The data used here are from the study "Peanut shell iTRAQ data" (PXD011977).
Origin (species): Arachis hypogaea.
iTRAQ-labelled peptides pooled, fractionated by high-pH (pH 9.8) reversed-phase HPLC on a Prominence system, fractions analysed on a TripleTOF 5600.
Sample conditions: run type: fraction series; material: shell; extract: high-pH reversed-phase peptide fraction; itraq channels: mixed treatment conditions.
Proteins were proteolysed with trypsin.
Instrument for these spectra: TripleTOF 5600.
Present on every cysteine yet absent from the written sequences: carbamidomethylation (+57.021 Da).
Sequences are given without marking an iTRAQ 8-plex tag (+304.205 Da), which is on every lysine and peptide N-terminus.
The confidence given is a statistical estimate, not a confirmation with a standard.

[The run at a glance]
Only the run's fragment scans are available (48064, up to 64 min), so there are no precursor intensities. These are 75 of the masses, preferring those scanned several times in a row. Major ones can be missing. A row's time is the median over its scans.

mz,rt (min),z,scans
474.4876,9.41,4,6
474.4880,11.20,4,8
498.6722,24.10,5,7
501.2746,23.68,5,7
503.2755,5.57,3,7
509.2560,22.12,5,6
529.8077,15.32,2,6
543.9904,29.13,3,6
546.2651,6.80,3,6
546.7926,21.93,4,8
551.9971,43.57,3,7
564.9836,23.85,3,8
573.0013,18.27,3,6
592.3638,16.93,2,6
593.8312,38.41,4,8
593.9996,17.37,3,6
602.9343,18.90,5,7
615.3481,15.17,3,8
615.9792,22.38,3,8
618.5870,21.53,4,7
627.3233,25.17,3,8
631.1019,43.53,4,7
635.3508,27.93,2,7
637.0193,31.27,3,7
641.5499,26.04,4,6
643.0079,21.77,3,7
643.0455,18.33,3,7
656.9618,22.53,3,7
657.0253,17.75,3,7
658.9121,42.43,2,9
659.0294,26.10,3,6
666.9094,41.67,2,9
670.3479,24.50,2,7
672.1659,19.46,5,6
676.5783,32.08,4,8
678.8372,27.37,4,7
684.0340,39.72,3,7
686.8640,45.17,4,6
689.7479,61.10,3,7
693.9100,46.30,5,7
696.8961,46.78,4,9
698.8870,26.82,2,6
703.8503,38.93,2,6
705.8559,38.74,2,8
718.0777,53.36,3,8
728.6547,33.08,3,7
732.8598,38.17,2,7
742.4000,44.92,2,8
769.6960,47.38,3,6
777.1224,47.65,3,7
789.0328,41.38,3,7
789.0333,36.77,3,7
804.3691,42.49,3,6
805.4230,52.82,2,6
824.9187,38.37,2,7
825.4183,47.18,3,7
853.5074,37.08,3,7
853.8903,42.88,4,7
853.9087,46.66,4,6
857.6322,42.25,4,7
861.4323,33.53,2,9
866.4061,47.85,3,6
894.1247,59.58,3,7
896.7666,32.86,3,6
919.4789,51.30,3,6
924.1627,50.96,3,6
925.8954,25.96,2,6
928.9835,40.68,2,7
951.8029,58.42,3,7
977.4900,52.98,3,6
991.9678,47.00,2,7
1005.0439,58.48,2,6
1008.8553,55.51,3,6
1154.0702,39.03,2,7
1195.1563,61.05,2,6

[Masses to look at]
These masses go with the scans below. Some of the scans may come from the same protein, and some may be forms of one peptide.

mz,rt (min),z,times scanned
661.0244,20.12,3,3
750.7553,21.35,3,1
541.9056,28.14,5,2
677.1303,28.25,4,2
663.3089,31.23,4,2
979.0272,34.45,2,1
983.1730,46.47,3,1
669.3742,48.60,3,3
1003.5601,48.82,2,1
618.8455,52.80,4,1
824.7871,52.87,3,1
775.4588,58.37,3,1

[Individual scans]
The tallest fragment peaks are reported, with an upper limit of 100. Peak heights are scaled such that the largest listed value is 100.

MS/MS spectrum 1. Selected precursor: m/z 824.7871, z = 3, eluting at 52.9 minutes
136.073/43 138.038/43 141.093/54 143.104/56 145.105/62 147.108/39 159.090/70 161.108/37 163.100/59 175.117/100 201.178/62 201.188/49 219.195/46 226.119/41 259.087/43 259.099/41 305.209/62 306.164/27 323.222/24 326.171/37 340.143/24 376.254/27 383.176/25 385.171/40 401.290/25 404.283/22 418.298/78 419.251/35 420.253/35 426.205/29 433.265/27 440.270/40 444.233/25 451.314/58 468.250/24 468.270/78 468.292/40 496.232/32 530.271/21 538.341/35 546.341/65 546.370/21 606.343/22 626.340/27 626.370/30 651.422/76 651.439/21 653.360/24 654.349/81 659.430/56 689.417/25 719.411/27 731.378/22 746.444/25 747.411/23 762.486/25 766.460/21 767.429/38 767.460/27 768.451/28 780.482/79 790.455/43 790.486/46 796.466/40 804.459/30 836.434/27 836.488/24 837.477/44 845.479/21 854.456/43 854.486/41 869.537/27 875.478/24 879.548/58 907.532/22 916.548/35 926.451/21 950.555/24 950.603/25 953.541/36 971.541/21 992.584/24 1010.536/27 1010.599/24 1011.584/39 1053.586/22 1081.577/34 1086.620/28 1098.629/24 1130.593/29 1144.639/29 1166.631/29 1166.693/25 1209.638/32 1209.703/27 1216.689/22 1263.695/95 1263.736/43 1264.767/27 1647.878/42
Putative peptide: YWLSVGAQPSEAVEHLLLR
Posterior probability: 98%
Also possible: none close
Source protein: Ribosomal protein S16 (Ahy_A01g001647, A0A445ENY6)
Labelled peaks: [(136.073, "immonium Y"), (159.090, "immonium W"), (175.117, "y1"), (305.209, "tag ion"), (401.290, "y3"), (440.270, "y7++"), (468.270, "b1"), (626.370, "a2"), (651.422, "y5"), (654.349, "b2"), (767.429, "b3"), (780.482, "y6"), (854.486, "b4"), (879.548, "y7"), (950.555, "y8"), (953.541, "b5"), (1010.536, "b6"), (1053.586, "a7"), (1081.577, "b7"), (1166.631, "y10"), (1209.638, "b8"), (1263.695, "y11")]

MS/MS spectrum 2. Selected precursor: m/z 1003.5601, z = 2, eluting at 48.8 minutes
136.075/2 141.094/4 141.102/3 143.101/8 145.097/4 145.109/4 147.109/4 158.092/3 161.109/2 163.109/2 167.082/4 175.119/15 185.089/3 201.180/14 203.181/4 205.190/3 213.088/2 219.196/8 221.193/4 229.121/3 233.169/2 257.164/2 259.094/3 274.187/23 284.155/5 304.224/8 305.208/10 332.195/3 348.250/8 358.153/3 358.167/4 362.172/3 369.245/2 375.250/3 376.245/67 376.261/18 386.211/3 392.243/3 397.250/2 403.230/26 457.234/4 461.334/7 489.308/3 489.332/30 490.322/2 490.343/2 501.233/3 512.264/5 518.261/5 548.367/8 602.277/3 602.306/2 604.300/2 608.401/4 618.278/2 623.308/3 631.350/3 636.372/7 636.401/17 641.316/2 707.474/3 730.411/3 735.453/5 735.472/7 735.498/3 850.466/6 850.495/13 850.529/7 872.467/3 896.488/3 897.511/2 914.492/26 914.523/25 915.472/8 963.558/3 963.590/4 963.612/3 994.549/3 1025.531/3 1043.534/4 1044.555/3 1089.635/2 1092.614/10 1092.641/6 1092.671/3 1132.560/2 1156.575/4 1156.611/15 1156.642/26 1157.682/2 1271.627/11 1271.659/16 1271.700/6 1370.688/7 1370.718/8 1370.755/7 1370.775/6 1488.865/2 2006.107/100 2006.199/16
Putative peptide: AIFVDLEPSVIDEVR
Posterior probability: 98%
Also possible: none close
Source protein: a variant or close relative of Tubulin alpha chain (Ahy_A07g033303, A0A445BU13)
Labelled peaks: [(158.092, "y1-NH3"), (175.119, "y1"), (257.164, "y2-NH3"), (274.187, "y2"), (348.250, "a1"), (362.172, "int. FVD"), (376.245, "b1"), (386.211, "y3-NH3"), (403.230, "y3"), (461.334, "a2"), (489.332, "b2"), (501.233, "y4-NH3"), (518.261, "y4"), (608.401, "a3"), (631.350, "y5"), (636.401, "b3"), (641.316, "int. PSVIDE"), (707.474, "a4"), (730.411, "y6"), (735.472, "b4"), (850.495, "b5"), (896.488, "y8-H2O"), (914.492, "y8"), (963.590, "b6"), (994.549, "p-H2O++"), (1025.531, "y9-H2O"), (1043.534, "y9"), (1092.614, "b7"), (1156.611, "y10"), (1271.659, "y11"), (1370.718, "y12"), (1488.865, "b11"), (2006.107, "p")]

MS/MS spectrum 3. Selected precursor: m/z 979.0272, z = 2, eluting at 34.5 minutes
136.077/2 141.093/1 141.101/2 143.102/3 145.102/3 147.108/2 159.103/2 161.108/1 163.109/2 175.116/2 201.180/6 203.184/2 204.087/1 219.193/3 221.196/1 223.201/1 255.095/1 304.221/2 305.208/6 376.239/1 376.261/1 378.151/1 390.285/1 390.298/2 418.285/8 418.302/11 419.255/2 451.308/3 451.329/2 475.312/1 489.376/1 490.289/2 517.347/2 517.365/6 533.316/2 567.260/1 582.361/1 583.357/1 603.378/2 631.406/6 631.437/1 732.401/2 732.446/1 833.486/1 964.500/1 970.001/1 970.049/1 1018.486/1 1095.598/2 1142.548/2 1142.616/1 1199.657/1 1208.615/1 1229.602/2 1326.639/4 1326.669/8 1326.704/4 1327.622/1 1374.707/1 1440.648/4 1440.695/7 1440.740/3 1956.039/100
Putative peptide: IVNPSPYMTYLQAR
Posterior probability: 90%
Also possible: none close
Source protein: anthranilate synthase (Ahy_B09g099660, A0A444XUC6)
Labelled peaks: [(136.077, "immonium Y"), (175.116, "y1"), (390.298, "a1"), (418.302, "b1"), (489.376, "a2"), (517.365, "b2"), (631.406, "b3"), (1142.548, "y9"), (1229.602, "y10"), (1326.639, "y11"), (1440.695, "y12")]

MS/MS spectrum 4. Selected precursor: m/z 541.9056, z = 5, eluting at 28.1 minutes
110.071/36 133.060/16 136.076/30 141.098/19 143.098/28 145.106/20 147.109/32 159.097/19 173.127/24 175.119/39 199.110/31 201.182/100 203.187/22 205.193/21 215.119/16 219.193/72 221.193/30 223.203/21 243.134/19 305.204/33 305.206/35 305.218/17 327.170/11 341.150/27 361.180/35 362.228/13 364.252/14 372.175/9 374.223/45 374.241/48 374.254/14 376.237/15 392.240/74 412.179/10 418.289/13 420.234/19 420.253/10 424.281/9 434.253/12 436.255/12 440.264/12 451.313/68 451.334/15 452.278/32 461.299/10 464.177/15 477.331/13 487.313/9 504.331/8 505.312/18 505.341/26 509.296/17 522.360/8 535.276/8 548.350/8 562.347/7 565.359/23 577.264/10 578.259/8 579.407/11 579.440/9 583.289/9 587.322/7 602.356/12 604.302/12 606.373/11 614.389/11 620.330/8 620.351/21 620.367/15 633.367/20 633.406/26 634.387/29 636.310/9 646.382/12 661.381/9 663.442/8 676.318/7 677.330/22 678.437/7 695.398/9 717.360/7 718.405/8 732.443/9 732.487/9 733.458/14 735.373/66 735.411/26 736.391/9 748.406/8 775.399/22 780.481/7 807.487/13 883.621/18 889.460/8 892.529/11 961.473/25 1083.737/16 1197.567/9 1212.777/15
Putative peptide: SLDDPENASFLESIKK
Posterior probability: 99%
Also possible: none close
Source protein: Uncharacterized protein (Ahy_A04g021170, A0A445DJL5)
Labelled peaks: [(364.252, "a1"), (392.240, "b1"), (451.313, "y1"), (477.331, "a2"), (487.313, "b2-H2O"), (602.356, "b3-H2O"), (620.351, "b3"), (663.442, "y6++"), (717.360, "b4-H2O"), (735.373, "b4"), (780.481, "y8++"), (807.487, "y9-NH3++"), (883.621, "y2"), (961.473, "b6"), (1083.737, "y4"), (1212.777, "y5")]

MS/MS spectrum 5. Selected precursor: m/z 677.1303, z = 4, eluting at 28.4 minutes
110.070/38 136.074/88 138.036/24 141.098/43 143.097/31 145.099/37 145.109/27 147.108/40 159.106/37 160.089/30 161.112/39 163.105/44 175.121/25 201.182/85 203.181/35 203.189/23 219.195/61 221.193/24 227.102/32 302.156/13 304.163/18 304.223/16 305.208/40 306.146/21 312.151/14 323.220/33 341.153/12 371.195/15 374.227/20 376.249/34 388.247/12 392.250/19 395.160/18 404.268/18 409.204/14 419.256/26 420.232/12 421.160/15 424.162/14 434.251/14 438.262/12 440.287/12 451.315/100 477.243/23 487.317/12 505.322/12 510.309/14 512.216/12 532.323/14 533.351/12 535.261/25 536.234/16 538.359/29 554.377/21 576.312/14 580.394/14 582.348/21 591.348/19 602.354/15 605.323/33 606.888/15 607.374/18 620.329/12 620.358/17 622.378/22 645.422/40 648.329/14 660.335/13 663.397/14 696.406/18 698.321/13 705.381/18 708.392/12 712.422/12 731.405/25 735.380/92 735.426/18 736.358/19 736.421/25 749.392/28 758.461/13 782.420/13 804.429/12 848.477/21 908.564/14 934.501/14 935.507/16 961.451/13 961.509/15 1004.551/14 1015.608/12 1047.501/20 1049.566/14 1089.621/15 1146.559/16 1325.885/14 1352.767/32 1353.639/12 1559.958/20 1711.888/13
Same neutral mass as scan 4, at another charge and at about the same time. The peaks in common include scan 4's b1, b3, b4 and y1.
Putative peptide: SLDDPENASFLESIKK
Posterior probability: 99%
Also possible: none close
Source protein: Uncharacterized protein (Ahy_A04g021170, A0A445DJL5)
Labelled peaks: [(392.250, "b1"), (451.315, "y1"), (487.317, "b2-H2O"), (505.322, "b2"), (582.348, "y10+++"), (602.354, "b3-H2O"), (606.888, "y5++"), (620.358, "b3"), (735.380, "b4"), (1146.559, "b8"), (1325.885, "y6"), (1559.958, "y8")]

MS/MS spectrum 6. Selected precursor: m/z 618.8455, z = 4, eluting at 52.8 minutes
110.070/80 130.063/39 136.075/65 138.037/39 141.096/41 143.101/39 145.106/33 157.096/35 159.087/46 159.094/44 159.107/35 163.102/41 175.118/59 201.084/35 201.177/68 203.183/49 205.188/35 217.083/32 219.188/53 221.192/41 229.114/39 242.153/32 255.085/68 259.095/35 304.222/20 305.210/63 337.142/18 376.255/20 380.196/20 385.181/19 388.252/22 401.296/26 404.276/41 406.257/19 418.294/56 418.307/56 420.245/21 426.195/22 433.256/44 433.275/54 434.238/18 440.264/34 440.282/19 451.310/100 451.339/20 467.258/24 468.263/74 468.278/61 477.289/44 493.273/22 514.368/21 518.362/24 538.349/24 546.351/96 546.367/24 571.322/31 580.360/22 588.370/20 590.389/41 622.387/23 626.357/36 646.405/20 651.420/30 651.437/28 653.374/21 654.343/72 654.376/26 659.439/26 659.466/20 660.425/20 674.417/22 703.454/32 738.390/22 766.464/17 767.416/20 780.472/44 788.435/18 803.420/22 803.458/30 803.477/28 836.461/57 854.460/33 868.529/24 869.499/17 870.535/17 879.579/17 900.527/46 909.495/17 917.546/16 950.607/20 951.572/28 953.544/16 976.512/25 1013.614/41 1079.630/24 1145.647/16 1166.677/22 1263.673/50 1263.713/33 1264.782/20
The same neutral mass as scan 1, in a different charge state and at about the same time. Shared peaks include scan 1's b1, b2, b5, y1, y5, y6 and y11.
Putative peptide: YWLSVGAQPSEAVEHLLLR
Posterior probability: 99%
Also possible: none close
Source protein: Ribosomal protein S16 (Ahy_A01g001647, A0A445ENY6)
Labelled peaks: [(110.070, "immonium H"), (136.075, "immonium Y"), (159.094, "immonium W"), (175.118, "y1"), (380.196, "int. EHL"), (440.282, "y7++"), (468.278, "b1"), (514.368, "y4"), (626.357, "a2"), (651.437, "y5"), (654.343, "b2"), (780.472, "y6"), (836.461, "b4-H2O"), (854.460, "b4"), (953.544, "b5"), (1079.630, "y9"), (1263.713, "y11")]

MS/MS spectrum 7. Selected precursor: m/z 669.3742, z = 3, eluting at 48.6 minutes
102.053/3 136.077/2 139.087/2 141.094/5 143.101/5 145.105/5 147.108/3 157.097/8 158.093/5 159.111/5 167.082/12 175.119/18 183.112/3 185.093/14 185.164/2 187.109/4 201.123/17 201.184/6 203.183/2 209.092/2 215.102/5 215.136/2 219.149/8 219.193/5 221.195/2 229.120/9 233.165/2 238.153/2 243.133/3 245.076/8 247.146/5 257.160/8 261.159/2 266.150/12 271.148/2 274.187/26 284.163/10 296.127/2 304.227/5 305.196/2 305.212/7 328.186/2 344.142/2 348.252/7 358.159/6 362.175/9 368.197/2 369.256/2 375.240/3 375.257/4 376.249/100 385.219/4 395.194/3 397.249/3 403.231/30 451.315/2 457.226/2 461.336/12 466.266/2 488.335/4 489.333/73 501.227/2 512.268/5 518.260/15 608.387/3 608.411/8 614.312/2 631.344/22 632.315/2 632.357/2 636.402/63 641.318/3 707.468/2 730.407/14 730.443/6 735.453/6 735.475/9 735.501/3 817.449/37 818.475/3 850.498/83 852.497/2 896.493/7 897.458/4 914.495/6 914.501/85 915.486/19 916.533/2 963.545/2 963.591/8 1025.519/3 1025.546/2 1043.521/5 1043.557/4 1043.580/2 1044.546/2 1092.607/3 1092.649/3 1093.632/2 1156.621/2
Same neutral mass as scan 2, in a different charge state and at about the same time. Shared peaks include that scan's y2, y3, y4, y5, y6, y8, y9 and y10.
Putative peptide: AIFVDLEPSVIDEVR
Posterior probability: 99%
Also possible: none close
Source protein: a variant or close relative of Tubulin alpha chain (Ahy_A07g033303, A0A445BU13)
Labelled peaks: [(157.097, "int. PS-CO"), (158.093, "y1-NH3"), (159.111, "int. SV-CO"), (167.082, "int. PS-H2O"), (175.119, "y1"), (185.093, "int. PS"), (187.109, "int. SV"), (201.123, "int. DL-CO"), (215.102, "int. VD"), (219.149, "int. FV-CO"), (229.120, "int. DL"), (233.165, "int. IF-CO"), (243.133, "int. LE"), (245.076, "int. DE"), (247.146, "int. FV"), (257.160, "y2-NH3"), (261.159, "int. IF"), (266.150, "int. PSV-H2O"), (274.187, "y2"), (284.163, "int. PSV"), (305.212, "tag ion"), (328.186, "int. VDL"), (348.252, "a1"), (358.159, "int. DLE"), (376.249, "b1"), (385.219, "y3-H2O"), (403.231, "y3"), (457.226, "int. VDLE"), (461.336, "a2"), (489.333, "b2"), (501.227, "y4-NH3"), (518.260, "y4"), (608.411, "a3"), (614.312, "y5-NH3"), (631.344, "y5"), (636.402, "b3"), (641.318, "int. PSVIDE"), (730.407, "y6"), (735.475, "b4"), (817.449, "y7"), (850.498, "b5"), (896.493, "y8-H2O"), (897.458, "y8-NH3"), (914.495, "y8"), (963.591, "b6"), (1025.519, "y9-H2O"), (1043.521, "y9"), (1092.607, "b7"), (1156.621, "y10")]

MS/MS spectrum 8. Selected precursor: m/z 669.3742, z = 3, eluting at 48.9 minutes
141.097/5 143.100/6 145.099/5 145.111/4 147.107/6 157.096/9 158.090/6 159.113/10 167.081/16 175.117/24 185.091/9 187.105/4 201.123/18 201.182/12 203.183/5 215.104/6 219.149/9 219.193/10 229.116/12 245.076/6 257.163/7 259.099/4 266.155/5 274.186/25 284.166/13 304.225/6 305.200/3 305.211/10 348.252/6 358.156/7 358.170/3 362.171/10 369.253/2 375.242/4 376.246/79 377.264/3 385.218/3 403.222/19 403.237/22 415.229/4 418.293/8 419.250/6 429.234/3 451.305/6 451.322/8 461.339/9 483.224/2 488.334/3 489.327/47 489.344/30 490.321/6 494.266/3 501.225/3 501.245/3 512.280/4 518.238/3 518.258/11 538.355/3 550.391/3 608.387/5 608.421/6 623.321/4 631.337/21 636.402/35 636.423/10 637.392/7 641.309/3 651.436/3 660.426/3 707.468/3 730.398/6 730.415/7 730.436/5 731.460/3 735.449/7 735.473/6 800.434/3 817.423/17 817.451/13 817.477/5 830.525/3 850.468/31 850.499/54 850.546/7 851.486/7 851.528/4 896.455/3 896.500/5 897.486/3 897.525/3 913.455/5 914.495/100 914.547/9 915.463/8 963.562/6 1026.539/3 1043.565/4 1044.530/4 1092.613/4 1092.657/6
Same precursor as scan 7 and at about the same time. Shared peaks include scan 7's y1, y2, y3, y4, y5, y6, y7 and y8.
Putative peptide: AIFVDLEPSVIDEVR
Posterior probability: 99%
Also possible: none close
Source protein: a variant or close relative of Tubulin alpha chain (Ahy_A07g033303, A0A445BU13)
Labelled peaks: [(157.096, "int. PS-CO"), (158.090, "y1-NH3"), (167.081, "int. PS-H2O"), (175.117, "y1"), (185.091, "int. PS"), (215.104, "int. VD"), (245.076, "int. DE"), (257.163, "y2-NH3"), (274.186, "y2"), (305.211, "tag ion"), (348.252, "a1"), (362.171, "int. FVD"), (376.246, "b1"), (385.218, "y3-H2O"), (403.237, "y3"), (461.339, "a2"), (489.327, "b2"), (501.225, "y4-NH3"), (518.258, "y4"), (631.337, "y5"), (636.402, "b3"), (730.415, "y6"), (735.473, "b4"), (817.451, "y7"), (850.499, "b5"), (896.500, "y8-H2O"), (914.495, "y8"), (1092.613, "b7")]

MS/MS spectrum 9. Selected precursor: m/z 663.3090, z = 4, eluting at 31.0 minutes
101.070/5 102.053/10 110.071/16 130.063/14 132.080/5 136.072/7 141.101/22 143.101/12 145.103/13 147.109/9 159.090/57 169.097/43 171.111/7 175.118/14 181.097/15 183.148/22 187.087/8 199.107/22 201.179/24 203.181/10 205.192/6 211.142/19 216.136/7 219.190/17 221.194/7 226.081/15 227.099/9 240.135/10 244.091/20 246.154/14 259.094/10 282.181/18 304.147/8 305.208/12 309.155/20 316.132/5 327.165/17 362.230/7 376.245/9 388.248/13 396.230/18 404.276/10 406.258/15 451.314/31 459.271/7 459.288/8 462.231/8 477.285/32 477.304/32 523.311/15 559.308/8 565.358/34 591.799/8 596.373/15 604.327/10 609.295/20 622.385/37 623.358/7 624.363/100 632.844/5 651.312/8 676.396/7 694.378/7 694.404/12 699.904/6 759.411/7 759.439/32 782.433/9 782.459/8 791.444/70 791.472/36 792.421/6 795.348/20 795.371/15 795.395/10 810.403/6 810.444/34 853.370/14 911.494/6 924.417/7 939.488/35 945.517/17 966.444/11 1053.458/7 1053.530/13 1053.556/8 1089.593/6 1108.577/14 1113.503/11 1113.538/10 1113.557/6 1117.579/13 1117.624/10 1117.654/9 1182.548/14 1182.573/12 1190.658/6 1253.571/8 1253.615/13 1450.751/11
Putative peptide: AFVHWYVGEGM[Oxidation]EEGEFSEAR
Posterior probability: 99%
Also possible: none close
Source protein: Tubulin alpha chain (Ahy_A07g033303, A0A445BU13)
Labelled peaks: [(110.071, "immonium H"), (159.090, "immonium W"), (175.118, "y1"), (226.081, "int. GEG-H2O"), (244.091, "int. GEG"), (246.154, "y2"), (376.245, "b1"), (462.231, "y4"), (523.311, "b2"), (604.327, "b7++"), (609.295, "y5"), (622.385, "b3"), (632.844, "b8++"), (759.439, "b4"), (795.371, "y7"), (853.370, "y15++"), (924.417, "y8"), (945.517, "b5"), (1053.458, "y9"), (1108.577, "b6"), (1450.751, "b10")]
Further peaks fit a co-eluting peptide: TAFWENEAPALPTQPENK, charge 4, m/z 663.60; its peaks: y1 451.314, y2 565.358, b3 624.363, y3 694.404, b4 810.444, b5 939.488, b6 1053.530, b7 1182.573

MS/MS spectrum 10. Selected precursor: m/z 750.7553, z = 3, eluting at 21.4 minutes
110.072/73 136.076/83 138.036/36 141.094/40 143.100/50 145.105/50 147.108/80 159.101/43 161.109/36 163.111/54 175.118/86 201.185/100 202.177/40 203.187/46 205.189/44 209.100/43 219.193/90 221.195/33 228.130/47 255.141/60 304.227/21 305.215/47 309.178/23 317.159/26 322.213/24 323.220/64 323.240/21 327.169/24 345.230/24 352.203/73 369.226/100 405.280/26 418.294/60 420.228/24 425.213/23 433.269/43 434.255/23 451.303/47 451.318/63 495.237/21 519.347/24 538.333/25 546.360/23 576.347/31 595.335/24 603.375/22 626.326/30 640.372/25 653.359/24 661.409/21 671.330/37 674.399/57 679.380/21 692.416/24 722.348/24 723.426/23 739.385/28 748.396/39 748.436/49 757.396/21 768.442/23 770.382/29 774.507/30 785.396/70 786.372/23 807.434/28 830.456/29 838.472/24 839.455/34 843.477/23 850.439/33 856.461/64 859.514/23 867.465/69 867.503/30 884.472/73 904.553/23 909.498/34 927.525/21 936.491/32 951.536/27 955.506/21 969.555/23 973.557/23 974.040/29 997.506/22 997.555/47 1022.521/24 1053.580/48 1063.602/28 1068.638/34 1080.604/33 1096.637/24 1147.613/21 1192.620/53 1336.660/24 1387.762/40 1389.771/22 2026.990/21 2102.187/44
Putative peptide: QLGAVERPLDQLQEPPR
Posterior probability: 50%
Also possible: QLGAVERPIDQLQEPPR, 50%
Leucine and isoleucine cannot be told apart here.
Source protein: Uncharacterized protein (Ahy_A04g021170, A0A445DJL5)
Labelled peaks under the best match: [(175.118, "y1"), (255.141, "y2-NH3"), (352.203, "y3-NH3"), (369.226, "y3"), (405.280, "a1"), (433.269, "b1"), (546.360, "b2"), (603.375, "b3"), (626.326, "y5"), (739.385, "y12++"), (850.439, "y7-NH3"), (867.465, "y7"), (909.498, "y16++"), (1192.620, "y10")]

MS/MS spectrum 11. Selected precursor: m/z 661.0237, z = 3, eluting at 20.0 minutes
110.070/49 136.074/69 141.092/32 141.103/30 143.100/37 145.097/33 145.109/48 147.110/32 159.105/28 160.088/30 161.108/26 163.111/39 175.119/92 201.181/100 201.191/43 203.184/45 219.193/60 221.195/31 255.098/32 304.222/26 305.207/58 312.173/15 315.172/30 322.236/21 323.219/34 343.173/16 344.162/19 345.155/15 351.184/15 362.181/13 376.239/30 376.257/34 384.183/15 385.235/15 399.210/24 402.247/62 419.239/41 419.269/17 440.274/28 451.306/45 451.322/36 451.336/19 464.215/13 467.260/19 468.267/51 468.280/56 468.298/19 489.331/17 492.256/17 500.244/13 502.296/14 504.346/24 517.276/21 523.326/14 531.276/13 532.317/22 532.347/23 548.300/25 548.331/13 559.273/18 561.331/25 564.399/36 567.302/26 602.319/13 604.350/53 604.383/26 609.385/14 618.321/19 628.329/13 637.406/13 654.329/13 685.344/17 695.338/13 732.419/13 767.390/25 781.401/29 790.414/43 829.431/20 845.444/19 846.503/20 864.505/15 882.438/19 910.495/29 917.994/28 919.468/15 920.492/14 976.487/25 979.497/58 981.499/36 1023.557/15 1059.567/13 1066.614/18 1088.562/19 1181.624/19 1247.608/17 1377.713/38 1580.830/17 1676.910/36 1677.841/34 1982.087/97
Putative peptide: ALDIERPTYTN[Deamidated]LNR
Posterior probability: 98%
Also possible: none close
Source protein: a variant or close relative of Tubulin alpha chain (Ahy_A07g033303, A0A445BU13)
Labelled peaks: [(136.074, "immonium Y"), (175.119, "y1"), (376.257, "b1"), (402.247, "y3"), (489.331, "b2"), (500.244, "y4-NH3"), (517.276, "y4"), (604.350, "b3"), (618.321, "y5"), (781.401, "b11-H2O++"), (790.414, "b11++"), (846.503, "b5"), (882.438, "y7"), (979.497, "y8"), (1247.608, "y10-NH3"), (1377.713, "y11")]

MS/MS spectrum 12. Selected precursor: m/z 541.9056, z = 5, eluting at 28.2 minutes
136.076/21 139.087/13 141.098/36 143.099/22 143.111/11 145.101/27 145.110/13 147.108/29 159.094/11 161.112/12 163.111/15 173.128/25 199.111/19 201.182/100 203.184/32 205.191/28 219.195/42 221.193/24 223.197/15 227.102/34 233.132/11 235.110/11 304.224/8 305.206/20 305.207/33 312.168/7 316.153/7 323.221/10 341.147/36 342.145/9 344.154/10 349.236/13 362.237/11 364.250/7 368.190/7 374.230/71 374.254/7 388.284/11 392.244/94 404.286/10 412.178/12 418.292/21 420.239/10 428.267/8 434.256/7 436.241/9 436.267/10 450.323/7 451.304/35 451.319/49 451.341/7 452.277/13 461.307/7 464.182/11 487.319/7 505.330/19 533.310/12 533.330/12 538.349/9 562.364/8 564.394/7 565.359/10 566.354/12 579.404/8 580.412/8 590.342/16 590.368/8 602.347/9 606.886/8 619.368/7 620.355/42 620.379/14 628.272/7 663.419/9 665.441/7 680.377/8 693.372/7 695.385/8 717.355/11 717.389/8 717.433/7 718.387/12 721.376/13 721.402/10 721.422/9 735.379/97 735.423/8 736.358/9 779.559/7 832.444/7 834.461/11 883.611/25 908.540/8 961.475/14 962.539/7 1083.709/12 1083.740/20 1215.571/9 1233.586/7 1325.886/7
The same precursor as scan 4 and at about the same time. Shared peaks include scan 4's b1, b3, b4, b6, y1, y2 and y4.
Putative peptide: SLDDPENASFLESIKK
Posterior probability: 99%
Also possible: none close
Source protein: Uncharacterized protein (Ahy_A04g021170, A0A445DJL5)
Labelled peaks: [(341.147, "int. PEN"), (364.250, "a1"), (392.244, "b1"), (451.319, "y1"), (487.319, "b2-H2O"), (505.330, "b2"), (602.347, "b3-H2O"), (606.886, "y5++"), (620.355, "b3"), (735.379, "b4"), (832.444, "b5"), (883.611, "y2"), (961.475, "b6"), (1083.740, "y4"), (1215.571, "b9-H2O"), (1233.586, "b9"), (1325.886, "y6")]

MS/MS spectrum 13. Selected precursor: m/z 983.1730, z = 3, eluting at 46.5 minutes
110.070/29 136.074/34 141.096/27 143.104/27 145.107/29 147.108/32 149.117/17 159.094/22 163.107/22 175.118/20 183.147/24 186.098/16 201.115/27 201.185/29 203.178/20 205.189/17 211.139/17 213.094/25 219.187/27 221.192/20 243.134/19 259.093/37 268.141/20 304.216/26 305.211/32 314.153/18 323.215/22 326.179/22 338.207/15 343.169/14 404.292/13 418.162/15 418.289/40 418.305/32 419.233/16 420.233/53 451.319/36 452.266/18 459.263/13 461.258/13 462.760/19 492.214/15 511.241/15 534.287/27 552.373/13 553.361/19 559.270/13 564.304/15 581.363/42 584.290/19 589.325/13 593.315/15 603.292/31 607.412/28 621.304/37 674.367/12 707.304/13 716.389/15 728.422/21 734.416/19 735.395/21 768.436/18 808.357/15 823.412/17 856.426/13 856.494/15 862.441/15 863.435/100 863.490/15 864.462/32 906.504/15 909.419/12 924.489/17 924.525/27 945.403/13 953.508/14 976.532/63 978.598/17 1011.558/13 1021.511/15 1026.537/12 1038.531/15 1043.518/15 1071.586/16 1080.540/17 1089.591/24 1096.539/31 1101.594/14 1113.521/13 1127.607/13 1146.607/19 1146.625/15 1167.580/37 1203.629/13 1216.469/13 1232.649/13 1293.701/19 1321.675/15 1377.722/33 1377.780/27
Putative peptide: DGGSLEILGFYDPLAGNDSDRK
Posterior probability: 99%
Also possible: none close
Source protein: Ribosomal protein S16 (Ahy_A01g001647, A0A445ENY6)
Labelled peaks: [(136.074, "immonium Y"), (304.216, "y2++"), (305.211, "tag ion"), (420.233, "b1"), (451.319, "y1"), (462.760, "y5++"), (534.287, "b3"), (593.315, "a4"), (603.292, "b4-H2O"), (607.412, "y2"), (621.304, "b4"), (716.389, "b5-H2O"), (863.435, "b6"), (906.504, "y5-H2O"), (924.489, "y5"), (976.532, "b7"), (1021.511, "y6-NH3"), (1038.531, "y6"), (1071.586, "b8-H2O"), (1089.591, "b8"), (1146.625, "b9"), (1293.701, "b10")]

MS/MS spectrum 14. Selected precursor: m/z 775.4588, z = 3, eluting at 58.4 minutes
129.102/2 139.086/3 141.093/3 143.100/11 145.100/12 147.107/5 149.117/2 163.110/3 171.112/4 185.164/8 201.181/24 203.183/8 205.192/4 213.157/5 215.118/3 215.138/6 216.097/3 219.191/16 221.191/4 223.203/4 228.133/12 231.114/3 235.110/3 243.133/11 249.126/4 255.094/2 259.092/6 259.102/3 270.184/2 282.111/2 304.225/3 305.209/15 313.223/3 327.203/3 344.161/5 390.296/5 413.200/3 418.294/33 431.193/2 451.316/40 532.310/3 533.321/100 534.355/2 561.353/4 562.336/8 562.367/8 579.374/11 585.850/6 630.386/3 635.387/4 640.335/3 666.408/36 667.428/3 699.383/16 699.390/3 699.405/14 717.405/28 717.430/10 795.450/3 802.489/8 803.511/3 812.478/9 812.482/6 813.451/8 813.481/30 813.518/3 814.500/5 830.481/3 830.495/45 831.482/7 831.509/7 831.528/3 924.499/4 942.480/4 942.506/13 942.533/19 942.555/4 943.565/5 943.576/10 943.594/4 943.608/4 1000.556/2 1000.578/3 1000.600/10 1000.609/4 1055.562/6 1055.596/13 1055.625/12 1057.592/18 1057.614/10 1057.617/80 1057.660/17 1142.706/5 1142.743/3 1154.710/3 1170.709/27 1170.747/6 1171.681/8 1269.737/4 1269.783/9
Putative peptide: IDPSILGGLVLEFSQK
Posterior probability: 99%
Also possible: none close
Source protein: ATP synthase subunit O (Ahy_B08g091148, A0A444Y1J4)
Labelled peaks: [(171.112, "int. LG"), (215.138, "int. LE-CO"), (216.097, "int. SQ"), (228.133, "int. LGG"), (243.133, "int. LE"), (270.184, "int. GLV"), (327.203, "int. GGLV"), (390.296, "a1"), (413.200, "int. DPSI"), (418.294, "b1"), (451.316, "y1"), (533.321, "b2"), (579.374, "y2"), (630.386, "b3"), (666.408, "y3"), (699.405, "b4-H2O"), (717.405, "b4"), (812.482, "b5-H2O"), (813.481, "y4"), (830.495, "b5"), (924.499, "y5-H2O"), (942.533, "y5"), (943.576, "b6"), (1000.600, "b7"), (1055.596, "y6"), (1057.617, "b8"), (1142.706, "a9"), (1170.709, "b9"), (1269.783, "b10")]

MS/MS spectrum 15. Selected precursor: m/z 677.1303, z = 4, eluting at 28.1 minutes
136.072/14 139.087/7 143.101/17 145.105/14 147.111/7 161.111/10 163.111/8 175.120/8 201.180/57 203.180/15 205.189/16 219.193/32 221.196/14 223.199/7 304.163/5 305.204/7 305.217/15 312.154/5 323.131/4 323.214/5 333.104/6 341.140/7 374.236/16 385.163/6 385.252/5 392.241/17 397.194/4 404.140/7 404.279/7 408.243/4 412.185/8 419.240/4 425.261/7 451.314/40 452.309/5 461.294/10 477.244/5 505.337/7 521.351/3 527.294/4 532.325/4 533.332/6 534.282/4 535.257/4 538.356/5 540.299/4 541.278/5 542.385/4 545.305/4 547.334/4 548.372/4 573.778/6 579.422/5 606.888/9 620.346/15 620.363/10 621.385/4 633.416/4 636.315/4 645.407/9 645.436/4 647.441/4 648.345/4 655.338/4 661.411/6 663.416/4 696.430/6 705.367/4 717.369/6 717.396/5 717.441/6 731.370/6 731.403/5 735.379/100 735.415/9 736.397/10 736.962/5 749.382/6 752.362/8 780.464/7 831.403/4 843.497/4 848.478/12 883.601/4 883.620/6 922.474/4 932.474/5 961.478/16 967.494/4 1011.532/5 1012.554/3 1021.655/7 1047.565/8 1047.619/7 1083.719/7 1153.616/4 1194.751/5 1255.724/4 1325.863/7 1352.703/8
The same precursor as scan 5 and at about the same time. The peaks in common include that scan's b1, b3, b4, y1, y5++ and y6.
Putative peptide: SLDDPENASFLESIKK
Posterior probability: 99%
Also possible: none close
Source protein: Uncharacterized protein (Ahy_A04g021170, A0A445DJL5)
Labelled peaks: [(392.241, "b1"), (451.314, "y1"), (505.337, "b2"), (606.888, "y5++"), (620.363, "b3"), (717.369, "b4-H2O"), (735.379, "b4"), (736.962, "y7++"), (883.620, "y2"), (961.478, "b6"), (1083.719, "y4"), (1194.751, "y5-H2O"), (1325.863, "y6")]

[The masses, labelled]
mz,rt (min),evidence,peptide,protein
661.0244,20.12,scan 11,ALDIERPTYTN[Deamidated]LNR,a variant or close relative of Tubulin alpha chain (A0A445BU13)
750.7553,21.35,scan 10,QLGAVERPLDQLQEPPR (I or L uncertain),Uncharacterized protein (A0A445DJL5)
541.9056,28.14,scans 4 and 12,SLDDPENASFLESIKK,Uncharacterized protein (A0A445DJL5)
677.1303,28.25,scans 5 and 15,SLDDPENASFLESIKK,Uncharacterized protein (A0A445DJL5)
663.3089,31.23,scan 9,AFVHWYVGEGM[Oxidation]EEGEFSEAR,Tubulin alpha chain (A0A445BU13)
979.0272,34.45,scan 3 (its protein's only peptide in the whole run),IVNPSPYMTYLQAR,anthranilate synthase (A0A444XUC6) (rests on one peptide)
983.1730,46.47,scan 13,DGGSLEILGFYDPLAGNDSDRK,Ribosomal protein S16 (A0A445ENY6)
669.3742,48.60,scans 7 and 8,AIFVDLEPSVIDEVR,a variant or close relative of Tubulin alpha chain (A0A445BU13)
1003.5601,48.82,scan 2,AIFVDLEPSVIDEVR,a variant or close relative of Tubulin alpha chain (A0A445BU13)
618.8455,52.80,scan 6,YWLSVGAQPSEAVEHLLLR,Ribosomal protein S16 (A0A445ENY6)
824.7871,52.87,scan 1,YWLSVGAQPSEAVEHLLLR,Ribosomal protein S16 (A0A445ENY6)
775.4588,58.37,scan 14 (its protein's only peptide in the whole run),IDPSILGGLVLEFSQK,ATP synthase subunit O (A0A444Y1J4) (rests on one peptide)

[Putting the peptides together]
- Scans 1, 6 and 13: 2 peptides of Ribosomal protein S16 (Ahy_A01g001647, A0A445ENY6). These scans cover residues 30-51 and 61-79 of its 130 residues.
- Scans 2, 7, 8, 9 and 11: 3 peptides of Tubulin alpha chain (Ahy_A07g033303, A0A445BU13) or of its close relatives.
- Scans 4, 5, 10, 12 and 15: 2 peptides of Uncharacterized protein (Ahy_A04g021170, A0A445DJL5). These scans cover residues 72-88 and 135-150 of its 304 residues.